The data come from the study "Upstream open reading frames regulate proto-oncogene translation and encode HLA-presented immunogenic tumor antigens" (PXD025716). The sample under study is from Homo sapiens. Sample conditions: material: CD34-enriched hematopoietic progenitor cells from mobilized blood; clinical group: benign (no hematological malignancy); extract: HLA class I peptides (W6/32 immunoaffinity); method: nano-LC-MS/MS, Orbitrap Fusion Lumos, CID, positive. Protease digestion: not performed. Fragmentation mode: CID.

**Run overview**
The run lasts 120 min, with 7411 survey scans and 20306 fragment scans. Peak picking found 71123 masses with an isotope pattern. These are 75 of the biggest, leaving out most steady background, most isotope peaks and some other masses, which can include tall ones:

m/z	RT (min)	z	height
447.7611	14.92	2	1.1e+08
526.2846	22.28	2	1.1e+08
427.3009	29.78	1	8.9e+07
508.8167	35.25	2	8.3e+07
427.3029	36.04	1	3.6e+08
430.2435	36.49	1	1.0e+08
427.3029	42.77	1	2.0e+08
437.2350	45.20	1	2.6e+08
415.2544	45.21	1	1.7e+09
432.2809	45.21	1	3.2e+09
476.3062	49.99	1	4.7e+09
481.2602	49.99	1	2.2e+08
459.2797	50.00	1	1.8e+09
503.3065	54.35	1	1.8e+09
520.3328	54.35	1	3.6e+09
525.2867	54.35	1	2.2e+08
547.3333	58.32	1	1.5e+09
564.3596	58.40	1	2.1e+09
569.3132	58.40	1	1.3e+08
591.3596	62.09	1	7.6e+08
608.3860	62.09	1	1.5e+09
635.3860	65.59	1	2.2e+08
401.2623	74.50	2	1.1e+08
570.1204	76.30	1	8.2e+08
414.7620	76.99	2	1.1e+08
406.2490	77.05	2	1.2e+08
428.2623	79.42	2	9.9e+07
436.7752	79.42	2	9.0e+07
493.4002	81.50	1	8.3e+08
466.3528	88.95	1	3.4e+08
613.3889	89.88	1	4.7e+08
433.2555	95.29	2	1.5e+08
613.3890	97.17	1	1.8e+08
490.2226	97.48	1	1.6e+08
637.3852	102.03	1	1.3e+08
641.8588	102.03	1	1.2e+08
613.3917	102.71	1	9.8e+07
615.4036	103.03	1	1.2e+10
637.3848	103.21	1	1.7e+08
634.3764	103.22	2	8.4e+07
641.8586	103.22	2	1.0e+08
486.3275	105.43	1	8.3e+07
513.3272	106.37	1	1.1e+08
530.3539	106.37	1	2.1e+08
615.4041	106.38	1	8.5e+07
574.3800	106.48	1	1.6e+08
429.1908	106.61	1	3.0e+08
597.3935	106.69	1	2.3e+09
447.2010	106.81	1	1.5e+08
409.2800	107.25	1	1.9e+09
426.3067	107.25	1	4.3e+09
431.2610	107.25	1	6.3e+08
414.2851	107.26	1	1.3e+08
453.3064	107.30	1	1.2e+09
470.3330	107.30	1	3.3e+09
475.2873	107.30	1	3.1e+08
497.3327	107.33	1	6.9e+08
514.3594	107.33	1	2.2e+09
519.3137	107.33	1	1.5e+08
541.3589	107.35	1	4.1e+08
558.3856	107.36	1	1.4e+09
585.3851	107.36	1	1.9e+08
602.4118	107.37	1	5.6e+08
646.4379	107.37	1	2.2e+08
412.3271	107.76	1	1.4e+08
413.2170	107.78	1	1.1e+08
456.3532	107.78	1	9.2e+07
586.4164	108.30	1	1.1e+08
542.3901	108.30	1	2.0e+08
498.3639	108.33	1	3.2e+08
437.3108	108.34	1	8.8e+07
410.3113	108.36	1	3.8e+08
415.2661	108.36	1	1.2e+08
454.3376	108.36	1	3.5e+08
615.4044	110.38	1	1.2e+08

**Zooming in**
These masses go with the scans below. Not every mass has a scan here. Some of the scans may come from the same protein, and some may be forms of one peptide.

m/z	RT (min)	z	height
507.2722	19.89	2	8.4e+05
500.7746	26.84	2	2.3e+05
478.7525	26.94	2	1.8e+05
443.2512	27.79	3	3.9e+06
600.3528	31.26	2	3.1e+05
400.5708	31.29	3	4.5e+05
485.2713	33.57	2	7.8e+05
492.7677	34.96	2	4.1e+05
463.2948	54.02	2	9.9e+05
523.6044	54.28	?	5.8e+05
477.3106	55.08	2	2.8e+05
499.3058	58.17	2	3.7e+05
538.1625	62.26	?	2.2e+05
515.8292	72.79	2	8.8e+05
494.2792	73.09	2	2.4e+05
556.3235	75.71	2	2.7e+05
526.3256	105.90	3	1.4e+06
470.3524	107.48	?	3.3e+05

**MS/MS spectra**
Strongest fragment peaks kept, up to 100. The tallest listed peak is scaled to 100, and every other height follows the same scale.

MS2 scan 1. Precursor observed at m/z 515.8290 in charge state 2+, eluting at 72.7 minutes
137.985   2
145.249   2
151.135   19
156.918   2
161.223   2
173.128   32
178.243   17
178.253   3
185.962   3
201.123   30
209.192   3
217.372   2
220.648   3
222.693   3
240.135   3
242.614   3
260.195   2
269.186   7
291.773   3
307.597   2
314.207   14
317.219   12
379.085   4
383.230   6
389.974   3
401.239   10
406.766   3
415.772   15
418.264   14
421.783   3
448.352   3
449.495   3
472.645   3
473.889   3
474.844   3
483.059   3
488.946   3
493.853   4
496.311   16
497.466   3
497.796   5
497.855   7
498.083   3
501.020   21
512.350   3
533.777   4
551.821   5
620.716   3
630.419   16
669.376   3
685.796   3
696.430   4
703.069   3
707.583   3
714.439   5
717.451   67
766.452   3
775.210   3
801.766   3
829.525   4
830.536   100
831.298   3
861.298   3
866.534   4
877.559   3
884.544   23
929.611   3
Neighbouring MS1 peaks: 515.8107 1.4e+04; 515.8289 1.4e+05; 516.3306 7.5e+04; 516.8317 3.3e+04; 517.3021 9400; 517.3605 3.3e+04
Candidates: {"TVLSELKLK": "fairly high"}
Peak assignments: 260.195 = y2, 630.419 = y5, 717.451 = y6, 830.536 = y7, 415.772 = y7^2+, 929.611 = y8, 201.123 = b2, 314.207 = b3, 401.239 = b4, 884.544 = b8, 406.766 = y7-18^2+, 383.230 = b4-18, 866.534 = b8-18, 173.128 = a2

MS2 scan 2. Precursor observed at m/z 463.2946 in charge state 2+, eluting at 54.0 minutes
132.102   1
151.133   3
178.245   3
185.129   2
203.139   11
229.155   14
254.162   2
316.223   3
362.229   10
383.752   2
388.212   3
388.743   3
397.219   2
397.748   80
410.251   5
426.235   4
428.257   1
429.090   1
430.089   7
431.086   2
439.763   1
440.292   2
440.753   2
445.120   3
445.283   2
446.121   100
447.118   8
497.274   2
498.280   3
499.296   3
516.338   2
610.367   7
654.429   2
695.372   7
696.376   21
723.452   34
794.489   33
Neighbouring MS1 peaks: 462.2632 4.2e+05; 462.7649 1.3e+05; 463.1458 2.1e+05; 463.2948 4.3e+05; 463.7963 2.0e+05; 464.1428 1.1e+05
Candidates: {"RPGVSILAL": "high"}
Peak assignments: 132.102 = y1, 203.139 = y2, 316.223 = y3, 516.338 = y5, 254.162 = b2, 410.251 = b4, 610.367 = b6, 723.452 = b7, 362.229 = b7^2+, 794.489 = b8, 397.748 = b8^2+, 185.129 = y2-18, 388.743 = b8-18^2+

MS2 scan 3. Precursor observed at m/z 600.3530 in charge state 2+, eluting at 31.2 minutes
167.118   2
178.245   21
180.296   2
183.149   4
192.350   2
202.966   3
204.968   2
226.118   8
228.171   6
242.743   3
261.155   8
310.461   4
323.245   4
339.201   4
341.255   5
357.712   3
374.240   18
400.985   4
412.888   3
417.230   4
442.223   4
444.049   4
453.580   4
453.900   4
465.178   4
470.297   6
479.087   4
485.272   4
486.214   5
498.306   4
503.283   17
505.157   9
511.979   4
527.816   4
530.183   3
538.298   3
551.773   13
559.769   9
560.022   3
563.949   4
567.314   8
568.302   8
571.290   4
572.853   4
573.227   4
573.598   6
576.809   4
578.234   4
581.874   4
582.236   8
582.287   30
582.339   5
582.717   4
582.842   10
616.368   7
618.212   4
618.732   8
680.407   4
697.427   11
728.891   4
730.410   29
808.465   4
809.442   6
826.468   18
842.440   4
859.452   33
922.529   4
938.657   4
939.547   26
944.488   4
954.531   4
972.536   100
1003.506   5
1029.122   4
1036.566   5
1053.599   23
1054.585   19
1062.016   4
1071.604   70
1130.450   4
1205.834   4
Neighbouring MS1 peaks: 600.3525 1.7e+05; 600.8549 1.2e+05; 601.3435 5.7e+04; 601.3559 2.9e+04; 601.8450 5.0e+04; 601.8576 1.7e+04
Candidates: {"KVLENIELNK": "high"}
Peak assignments: 261.155 = y2, 374.240 = y3, 503.283 = y4, 616.368 = y5, 730.410 = y6, 859.452 = y7, 972.536 = y8, 1071.604 = y9, 228.171 = b2, 341.255 = b3, 470.297 = b4, 697.427 = b6, 826.468 = b7, 939.547 = b8, 1053.599 = b9, 485.272 = y4-18, 954.531 = y8-18, 1054.585 = y9-17, 323.245 = b3-18, 567.314 = b5-17, 809.442 = b7-17, 922.529 = b8-17, 1036.566 = b9-17

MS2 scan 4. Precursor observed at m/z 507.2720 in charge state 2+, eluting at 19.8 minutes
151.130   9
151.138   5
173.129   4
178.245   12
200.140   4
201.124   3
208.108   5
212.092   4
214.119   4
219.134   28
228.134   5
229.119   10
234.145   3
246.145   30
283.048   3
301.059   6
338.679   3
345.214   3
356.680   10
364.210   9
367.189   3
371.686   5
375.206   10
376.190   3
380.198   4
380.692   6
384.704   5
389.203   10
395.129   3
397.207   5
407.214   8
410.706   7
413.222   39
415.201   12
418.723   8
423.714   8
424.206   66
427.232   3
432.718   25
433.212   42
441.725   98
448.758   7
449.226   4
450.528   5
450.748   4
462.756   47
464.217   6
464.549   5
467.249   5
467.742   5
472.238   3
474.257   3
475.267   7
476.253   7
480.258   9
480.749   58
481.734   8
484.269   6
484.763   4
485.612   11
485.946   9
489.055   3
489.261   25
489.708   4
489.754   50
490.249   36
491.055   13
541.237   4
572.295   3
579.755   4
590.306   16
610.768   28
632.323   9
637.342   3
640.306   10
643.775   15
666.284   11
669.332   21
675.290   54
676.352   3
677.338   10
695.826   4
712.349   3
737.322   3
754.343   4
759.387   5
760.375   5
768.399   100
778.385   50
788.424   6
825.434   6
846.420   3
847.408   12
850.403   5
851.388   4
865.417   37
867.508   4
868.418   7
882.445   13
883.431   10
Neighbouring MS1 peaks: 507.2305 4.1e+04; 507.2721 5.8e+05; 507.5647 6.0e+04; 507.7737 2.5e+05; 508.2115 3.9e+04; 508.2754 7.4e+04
Candidates: {"QPRPQSTSL": "fairly high"}
Peak assignments: 219.134 = y2, 407.214 = y4, 632.323 = y6, 788.424 = y7, 882.445 = b8, 441.725 = b8^2+, 201.124 = y2-18, 389.203 = y4-18, 208.108 = b2-18, 364.210 = b3-18, 590.306 = b5-17, 676.352 = b6-18, 677.338 = b6-17, 338.679 = b6-18^2+, 778.385 = b7-17, 865.417 = b8-17, 432.718 = b8-18^2+, 433.212 = b8-17^2+
Likely co-fragmented peptide: KPNSNQVNL, 2+, precursor 507.27. Ions: 246.145 = y2, 345.214 = y3, 427.232 = b4, 669.332 = b6, 768.399 = b7

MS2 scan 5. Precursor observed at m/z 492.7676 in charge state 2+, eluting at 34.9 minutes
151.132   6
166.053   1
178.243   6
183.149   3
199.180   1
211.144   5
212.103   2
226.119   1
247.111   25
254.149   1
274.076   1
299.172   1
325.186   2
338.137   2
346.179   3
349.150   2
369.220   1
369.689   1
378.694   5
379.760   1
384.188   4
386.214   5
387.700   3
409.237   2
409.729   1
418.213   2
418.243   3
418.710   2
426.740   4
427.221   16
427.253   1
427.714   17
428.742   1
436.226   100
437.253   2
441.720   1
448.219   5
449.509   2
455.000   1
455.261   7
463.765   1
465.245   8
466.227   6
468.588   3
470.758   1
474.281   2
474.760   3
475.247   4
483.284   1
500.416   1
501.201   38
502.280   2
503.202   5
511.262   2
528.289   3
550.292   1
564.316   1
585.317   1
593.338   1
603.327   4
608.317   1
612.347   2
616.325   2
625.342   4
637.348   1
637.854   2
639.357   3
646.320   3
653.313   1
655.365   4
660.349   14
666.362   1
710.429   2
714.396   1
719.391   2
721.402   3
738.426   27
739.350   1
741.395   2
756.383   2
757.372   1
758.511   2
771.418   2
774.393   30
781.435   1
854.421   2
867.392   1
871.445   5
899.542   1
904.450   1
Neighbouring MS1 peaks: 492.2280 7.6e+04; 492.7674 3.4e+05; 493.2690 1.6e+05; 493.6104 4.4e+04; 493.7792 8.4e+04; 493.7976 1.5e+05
Candidates: {"LPNGTRVPM": "high"}
Peak assignments: 247.111 = y2, 346.179 = y3, 502.280 = y4, 603.327 = y5, 660.349 = y6, 774.393 = y7, 387.700 = y7^2+, 871.445 = y8, 436.226 = y8^2+, 211.144 = b2, 325.186 = b3, 639.357 = b6, 738.426 = b7, 418.243 = b8^2+, 585.317 = y5-18, 756.383 = y7-18, 757.372 = y7-17, 378.694 = y7-18^2+, 854.421 = y8-17, 427.221 = y8-18^2+, 427.714 = y8-17^2+, 465.245 = b5-18, 466.227 = b5-17, 721.402 = b7-17, 409.237 = b8-18^2+, 409.729 = b8-17^2+, 183.149 = a2, 710.429 = a7, 212.103 = internal PN, 625.342 = internal PNGTRV

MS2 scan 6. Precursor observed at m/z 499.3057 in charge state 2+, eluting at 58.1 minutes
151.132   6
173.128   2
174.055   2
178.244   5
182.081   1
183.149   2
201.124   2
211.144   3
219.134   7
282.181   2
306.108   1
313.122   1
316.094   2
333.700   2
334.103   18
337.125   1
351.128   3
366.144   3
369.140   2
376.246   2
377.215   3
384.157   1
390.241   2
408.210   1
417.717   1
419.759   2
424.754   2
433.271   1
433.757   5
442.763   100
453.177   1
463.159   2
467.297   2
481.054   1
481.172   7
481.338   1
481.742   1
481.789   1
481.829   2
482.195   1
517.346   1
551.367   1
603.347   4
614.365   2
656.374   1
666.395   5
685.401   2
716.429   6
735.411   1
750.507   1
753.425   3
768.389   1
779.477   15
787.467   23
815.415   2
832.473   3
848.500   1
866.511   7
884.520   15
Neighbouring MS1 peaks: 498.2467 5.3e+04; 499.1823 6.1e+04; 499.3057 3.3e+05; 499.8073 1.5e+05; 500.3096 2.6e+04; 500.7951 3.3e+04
Candidates: {"IPALRDISI": "high"}
Peak assignments: 219.134 = y2, 603.347 = y5, 716.429 = y6, 787.467 = y7, 884.520 = y8, 442.763 = y8^2+, 211.144 = b2, 282.181 = b3, 551.367 = b5, 666.395 = b6, 333.700 = b6^2+, 779.477 = b7, 390.241 = b7^2+, 866.511 = b8, 433.757 = b8^2+, 201.124 = y2-18, 848.500 = b8-18, 424.754 = b8-18^2+, 183.149 = a2

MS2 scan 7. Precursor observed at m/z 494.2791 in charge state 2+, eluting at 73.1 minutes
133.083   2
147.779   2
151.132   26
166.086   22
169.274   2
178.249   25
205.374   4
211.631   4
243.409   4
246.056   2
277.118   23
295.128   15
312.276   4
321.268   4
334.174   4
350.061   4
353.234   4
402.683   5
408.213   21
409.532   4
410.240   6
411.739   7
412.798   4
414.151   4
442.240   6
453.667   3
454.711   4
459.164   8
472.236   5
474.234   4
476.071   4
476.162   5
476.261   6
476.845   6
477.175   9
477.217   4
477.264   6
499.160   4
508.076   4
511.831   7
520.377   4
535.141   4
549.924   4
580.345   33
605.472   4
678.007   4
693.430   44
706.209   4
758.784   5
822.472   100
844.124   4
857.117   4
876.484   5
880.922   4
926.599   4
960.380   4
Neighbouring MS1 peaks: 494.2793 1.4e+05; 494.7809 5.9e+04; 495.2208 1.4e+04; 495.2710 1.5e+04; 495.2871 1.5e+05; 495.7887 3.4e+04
Candidates: {"LPAQGLIEF": "high"}
Peak assignments: 166.086 = y1, 295.128 = y2, 408.213 = y3, 410.240 = b4, 580.345 = b6, 693.430 = b7, 822.472 = b8, 277.118 = y2-18

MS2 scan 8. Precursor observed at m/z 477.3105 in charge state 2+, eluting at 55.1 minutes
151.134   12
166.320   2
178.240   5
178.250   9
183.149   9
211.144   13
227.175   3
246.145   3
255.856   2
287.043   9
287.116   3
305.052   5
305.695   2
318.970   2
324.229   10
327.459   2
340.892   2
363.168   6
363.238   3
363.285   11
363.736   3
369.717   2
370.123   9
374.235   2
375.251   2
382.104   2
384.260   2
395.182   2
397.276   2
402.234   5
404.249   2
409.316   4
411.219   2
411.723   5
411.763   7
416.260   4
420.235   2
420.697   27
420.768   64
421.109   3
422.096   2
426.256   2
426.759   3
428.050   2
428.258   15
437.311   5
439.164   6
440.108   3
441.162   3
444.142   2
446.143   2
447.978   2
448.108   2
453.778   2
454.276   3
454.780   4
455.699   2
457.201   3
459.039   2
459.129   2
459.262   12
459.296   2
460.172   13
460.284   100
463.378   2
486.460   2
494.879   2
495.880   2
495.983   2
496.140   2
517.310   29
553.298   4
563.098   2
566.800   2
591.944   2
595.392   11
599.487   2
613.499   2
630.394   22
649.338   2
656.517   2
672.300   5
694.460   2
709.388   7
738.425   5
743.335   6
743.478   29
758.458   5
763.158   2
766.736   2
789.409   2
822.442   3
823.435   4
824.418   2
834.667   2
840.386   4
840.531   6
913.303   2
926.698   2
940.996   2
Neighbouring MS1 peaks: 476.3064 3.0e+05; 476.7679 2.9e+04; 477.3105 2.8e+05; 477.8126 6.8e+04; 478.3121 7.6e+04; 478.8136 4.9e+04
Candidates: {"LPLLTQRL": "low", "LPLLTRAGL": "low"}
Another sequence also explains some of the peaks.
Peak assignments, taking the likeliest candidate: 416.260 = y3, 517.310 = y4, 630.394 = y5, 743.478 = y6, 840.531 = y7, 420.768 = y7^2+, 211.144 = b2, 324.229 = b3, 437.311 = b4, 411.763 = b7^2+, 363.238 = y6-18^2+, 183.149 = a2, 409.316 = a4

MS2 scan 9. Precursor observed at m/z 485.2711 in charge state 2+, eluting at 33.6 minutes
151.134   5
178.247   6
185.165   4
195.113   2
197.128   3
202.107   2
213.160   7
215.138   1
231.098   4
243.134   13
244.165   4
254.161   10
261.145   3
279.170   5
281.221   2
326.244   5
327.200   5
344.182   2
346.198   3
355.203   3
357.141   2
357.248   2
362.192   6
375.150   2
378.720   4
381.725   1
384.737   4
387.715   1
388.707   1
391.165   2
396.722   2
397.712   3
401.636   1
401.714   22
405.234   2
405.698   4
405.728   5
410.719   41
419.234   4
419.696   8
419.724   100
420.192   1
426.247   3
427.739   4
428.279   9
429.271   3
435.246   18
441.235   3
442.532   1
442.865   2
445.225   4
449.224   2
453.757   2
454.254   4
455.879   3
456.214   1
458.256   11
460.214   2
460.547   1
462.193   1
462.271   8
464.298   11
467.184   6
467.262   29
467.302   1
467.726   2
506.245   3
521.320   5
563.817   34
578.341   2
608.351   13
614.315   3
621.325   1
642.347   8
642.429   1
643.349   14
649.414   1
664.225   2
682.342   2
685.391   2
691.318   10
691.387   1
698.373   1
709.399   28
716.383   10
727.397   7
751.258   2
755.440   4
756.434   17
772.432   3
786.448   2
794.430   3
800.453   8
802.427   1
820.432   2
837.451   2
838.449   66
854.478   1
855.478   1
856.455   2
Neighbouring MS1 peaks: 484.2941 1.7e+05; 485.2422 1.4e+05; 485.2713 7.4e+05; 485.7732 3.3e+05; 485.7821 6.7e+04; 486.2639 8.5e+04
Candidates: {"RPPLGSTEL": "high"}
Peak assignments: 261.145 = y2, 362.192 = y3, 449.224 = y4, 506.245 = y5, 716.383 = y7, 254.161 = b2, 464.298 = b4, 521.320 = b5, 608.351 = b6, 709.399 = b7, 355.203 = b7^2+, 838.449 = b8, 419.724 = b8^2+, 243.134 = y2-18, 344.182 = y3-18, 698.373 = y7-18, 691.387 = b7-18, 346.198 = b7-18^2+, 820.432 = b8-18, 410.719 = b8-18^2+, 195.113 = internal PP, 231.098 = internal TE, 375.150 = internal GSTE

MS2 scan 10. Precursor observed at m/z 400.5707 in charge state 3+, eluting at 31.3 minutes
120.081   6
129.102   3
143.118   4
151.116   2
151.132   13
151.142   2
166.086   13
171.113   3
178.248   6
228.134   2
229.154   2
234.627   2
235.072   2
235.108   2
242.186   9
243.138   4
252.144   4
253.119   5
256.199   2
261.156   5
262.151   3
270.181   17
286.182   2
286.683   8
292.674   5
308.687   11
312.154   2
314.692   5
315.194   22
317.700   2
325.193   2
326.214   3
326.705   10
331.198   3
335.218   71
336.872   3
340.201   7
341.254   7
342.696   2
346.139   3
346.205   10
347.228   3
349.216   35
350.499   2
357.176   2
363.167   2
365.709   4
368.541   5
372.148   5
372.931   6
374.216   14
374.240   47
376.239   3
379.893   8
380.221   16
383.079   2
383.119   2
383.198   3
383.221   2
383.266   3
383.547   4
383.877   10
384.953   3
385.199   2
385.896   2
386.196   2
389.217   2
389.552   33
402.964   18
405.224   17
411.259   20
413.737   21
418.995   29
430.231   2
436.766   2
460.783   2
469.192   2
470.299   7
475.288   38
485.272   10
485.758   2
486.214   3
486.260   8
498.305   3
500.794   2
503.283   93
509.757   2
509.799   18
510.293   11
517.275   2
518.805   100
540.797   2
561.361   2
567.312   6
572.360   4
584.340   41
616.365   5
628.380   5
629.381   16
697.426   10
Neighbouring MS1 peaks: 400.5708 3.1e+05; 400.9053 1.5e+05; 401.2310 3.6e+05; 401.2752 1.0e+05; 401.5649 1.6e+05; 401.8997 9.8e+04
Same neutral mass as scan 3, in a different charge state and at about the same time. Recurring here: scan 3's b3, b4, b6, y2, y3, y4 and y5.
Candidates: {"KVLENIELNK": "high"}
Peak assignments: 261.156 = y2, 374.240 = y3, 503.283 = y4, 252.144 = y4^2+, 616.365 = y5, 308.687 = y5^2+, 365.709 = y6^2+, 430.231 = y7^2+, 341.254 = b3, 470.299 = b4, 584.340 = b5, 292.674 = b5^2+, 697.426 = b6, 349.216 = b6^2+, 413.737 = b7^2+, 129.102 = y1-18, 485.272 = y4-18, 486.260 = y4-17, 243.138 = y4-18^2+, 567.312 = b5-17, 405.224 = b7-17^2+, 357.176 = internal LEN

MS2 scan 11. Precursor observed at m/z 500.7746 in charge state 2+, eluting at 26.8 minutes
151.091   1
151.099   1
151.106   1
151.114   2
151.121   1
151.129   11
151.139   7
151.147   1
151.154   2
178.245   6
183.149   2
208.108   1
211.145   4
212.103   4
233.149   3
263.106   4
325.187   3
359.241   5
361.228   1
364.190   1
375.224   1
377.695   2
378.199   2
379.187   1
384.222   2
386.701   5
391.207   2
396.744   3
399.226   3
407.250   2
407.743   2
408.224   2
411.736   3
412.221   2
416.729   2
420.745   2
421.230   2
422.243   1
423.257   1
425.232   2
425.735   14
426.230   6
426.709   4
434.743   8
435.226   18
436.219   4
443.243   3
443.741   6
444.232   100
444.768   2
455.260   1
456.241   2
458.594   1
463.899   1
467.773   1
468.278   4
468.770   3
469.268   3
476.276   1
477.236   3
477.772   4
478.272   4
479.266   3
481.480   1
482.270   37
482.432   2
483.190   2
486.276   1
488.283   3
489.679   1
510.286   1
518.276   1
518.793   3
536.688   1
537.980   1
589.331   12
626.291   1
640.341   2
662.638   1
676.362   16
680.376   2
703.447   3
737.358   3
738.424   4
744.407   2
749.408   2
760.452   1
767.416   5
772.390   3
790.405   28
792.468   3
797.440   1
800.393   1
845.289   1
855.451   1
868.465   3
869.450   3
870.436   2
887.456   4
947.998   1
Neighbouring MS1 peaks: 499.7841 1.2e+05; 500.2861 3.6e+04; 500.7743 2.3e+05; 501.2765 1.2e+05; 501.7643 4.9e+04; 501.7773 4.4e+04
Candidates: {"LPNSTERAI": "high"}
Peak assignments: 359.241 = y3, 488.283 = y4, 589.331 = y5, 676.362 = y6, 790.405 = y7, 887.456 = y8, 444.232 = y8^2+, 211.145 = b2, 325.187 = b3, 412.221 = b4, 869.450 = b8, 435.226 = b8^2+, 772.390 = y7-18, 386.701 = y7-18^2+, 870.436 = y8-17, 426.709 = b8-17^2+, 183.149 = a2, 384.222 = a4, 212.103 = internal PN

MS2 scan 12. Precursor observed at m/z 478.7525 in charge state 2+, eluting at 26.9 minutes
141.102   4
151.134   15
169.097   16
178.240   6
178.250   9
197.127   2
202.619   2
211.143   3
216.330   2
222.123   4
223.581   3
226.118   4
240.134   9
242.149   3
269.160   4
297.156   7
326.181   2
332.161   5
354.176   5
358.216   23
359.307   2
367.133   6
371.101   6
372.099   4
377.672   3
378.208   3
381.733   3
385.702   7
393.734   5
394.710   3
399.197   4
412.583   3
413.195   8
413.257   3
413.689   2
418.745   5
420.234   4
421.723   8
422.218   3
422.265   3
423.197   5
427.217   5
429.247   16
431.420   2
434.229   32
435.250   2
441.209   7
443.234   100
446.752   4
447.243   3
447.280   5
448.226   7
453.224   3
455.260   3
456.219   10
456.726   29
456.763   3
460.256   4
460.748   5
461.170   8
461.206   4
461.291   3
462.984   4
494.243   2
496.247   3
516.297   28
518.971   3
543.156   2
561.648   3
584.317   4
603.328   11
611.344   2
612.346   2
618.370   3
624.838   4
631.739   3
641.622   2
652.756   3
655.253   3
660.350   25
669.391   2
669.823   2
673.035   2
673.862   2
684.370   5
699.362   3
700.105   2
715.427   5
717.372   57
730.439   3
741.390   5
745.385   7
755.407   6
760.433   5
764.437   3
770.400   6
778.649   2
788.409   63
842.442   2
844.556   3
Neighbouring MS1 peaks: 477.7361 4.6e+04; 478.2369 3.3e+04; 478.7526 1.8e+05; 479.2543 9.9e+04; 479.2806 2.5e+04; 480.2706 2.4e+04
Candidates: {"APAGGSPRML": "high"}
Peak assignments: 516.297 = y4, 603.328 = y5, 660.350 = y6, 717.372 = y7, 788.409 = y8, 394.710 = y8^2+, 443.234 = y9^2+, 169.097 = b2, 240.134 = b3, 297.156 = b4, 354.176 = b5, 441.209 = b6, 699.362 = y7-18, 770.400 = y8-18, 385.702 = y8-18^2+, 434.229 = y9-18^2+, 222.123 = b3-18, 423.197 = b6-18, 141.102 = a2, 269.160 = a4, 326.181 = a5, 226.118 = internal PAG

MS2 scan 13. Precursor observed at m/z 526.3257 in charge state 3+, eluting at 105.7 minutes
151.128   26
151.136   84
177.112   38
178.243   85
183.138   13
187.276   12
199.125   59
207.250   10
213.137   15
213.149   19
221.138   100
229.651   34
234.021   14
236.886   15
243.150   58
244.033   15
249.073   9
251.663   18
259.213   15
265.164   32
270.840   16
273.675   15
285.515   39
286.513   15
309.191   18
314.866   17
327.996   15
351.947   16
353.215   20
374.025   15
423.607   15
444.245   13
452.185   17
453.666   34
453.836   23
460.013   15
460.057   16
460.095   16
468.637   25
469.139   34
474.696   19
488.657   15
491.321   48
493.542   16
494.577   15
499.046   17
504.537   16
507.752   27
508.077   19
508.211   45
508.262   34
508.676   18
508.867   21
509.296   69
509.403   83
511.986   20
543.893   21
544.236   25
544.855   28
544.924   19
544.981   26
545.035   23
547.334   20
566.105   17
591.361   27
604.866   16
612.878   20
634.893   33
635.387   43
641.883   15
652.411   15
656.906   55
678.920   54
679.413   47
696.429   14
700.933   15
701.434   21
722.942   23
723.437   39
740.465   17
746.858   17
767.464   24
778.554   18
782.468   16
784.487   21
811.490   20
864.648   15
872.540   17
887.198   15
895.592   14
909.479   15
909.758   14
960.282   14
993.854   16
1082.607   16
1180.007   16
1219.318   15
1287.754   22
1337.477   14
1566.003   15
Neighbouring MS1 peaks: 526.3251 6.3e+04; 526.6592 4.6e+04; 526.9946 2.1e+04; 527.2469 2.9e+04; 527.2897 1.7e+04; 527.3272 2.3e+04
Candidates: no peptide assigned

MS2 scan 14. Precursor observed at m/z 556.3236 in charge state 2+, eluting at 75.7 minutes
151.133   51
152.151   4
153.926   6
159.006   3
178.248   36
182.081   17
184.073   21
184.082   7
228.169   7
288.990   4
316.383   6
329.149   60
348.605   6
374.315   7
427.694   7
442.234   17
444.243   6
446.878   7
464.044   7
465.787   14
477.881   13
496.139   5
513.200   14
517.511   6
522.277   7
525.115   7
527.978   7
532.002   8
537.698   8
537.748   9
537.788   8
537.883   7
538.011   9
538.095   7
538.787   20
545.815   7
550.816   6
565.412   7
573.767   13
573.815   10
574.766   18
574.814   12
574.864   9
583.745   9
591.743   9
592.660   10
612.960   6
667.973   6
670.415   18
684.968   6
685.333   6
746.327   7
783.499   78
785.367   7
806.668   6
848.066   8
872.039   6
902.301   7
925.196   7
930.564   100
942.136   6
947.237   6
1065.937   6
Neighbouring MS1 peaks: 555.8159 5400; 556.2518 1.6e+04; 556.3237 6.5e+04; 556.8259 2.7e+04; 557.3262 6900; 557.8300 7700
Candidates: {"KLDSLLLFY": "fairly high", "KDLVTILFY": "very low"}
Another sequence also explains some of the peaks.
Peak assignments, taking the likeliest candidate: 182.081 = y1, 329.149 = y2, 442.234 = y3, 444.243 = b4, 670.415 = b6, 783.499 = b7, 930.564 = b8, 465.787 = b8^2+

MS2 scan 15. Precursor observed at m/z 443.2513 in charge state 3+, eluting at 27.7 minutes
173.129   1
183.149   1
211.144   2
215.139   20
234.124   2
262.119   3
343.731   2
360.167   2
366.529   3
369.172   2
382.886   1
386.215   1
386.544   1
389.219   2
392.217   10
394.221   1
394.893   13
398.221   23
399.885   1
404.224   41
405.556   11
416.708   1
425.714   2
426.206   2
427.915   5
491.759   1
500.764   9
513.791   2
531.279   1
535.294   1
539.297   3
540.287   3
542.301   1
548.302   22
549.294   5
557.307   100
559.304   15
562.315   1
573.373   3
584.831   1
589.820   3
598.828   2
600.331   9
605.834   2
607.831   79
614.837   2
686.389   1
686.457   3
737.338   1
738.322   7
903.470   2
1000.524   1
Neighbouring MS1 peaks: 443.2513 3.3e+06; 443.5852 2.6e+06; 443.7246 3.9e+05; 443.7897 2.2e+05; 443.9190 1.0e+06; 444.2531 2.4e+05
Candidates: {"IPYRPKPSSSPV": "fairly high"}
Peak assignments: 215.139 = y2, 559.304 = y10^2+, 607.831 = y11^2+, 405.556 = y11^3+, 211.144 = b2, 513.791 = b9^2+, 557.307 = b10^2+, 605.834 = b11^2+, 598.828 = y11-18^2+, 548.302 = b10-18^2+, 183.149 = a2

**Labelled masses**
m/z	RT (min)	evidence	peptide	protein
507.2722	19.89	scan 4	QPRPQSTSL	RNF31
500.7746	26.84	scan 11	LPNSTERAI	PCBP2 (or a close relative)
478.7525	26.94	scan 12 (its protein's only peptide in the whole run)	APAGGSPRML	RNF44 (rests on one peptide)
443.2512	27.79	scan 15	IPYRPKPSSSPV	PCBP2
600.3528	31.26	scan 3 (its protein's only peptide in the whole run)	KVLENIELNK	EIF3L (rests on one peptide)
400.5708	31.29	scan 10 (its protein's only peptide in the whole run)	KVLENIELNK	EIF3L (rests on one peptide)
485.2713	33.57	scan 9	RPPLGSTEL	TMPO
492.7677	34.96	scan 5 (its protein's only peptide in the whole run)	LPNGTRVPM	PIM1 (rests on one peptide)
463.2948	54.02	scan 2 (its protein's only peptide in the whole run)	RPGVSILAL	DDX10 (rests on one peptide)
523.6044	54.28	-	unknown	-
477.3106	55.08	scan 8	LPLLTQRL (only a guess)	-
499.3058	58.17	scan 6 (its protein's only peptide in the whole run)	IPALRDISI	PIGP (rests on one peptide)
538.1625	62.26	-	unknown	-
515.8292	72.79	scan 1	TVLSELKLK	SLMAP
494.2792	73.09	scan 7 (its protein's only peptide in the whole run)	LPAQGLIEF	PURB (or a close relative) (rests on one peptide)
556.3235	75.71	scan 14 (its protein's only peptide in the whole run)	KLDSLLLFY	TENT5A (rests on one peptide)
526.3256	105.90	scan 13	unknown	-
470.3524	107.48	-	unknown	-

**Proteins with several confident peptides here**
- Scans 11 and 15: 2 peptides of Poly(rC)-binding protein 2 (PCBP2, Q15366). These scans cover residues 138-146 and 180-191 of its 365 residues. 1 of the peptides could also come from a close relative.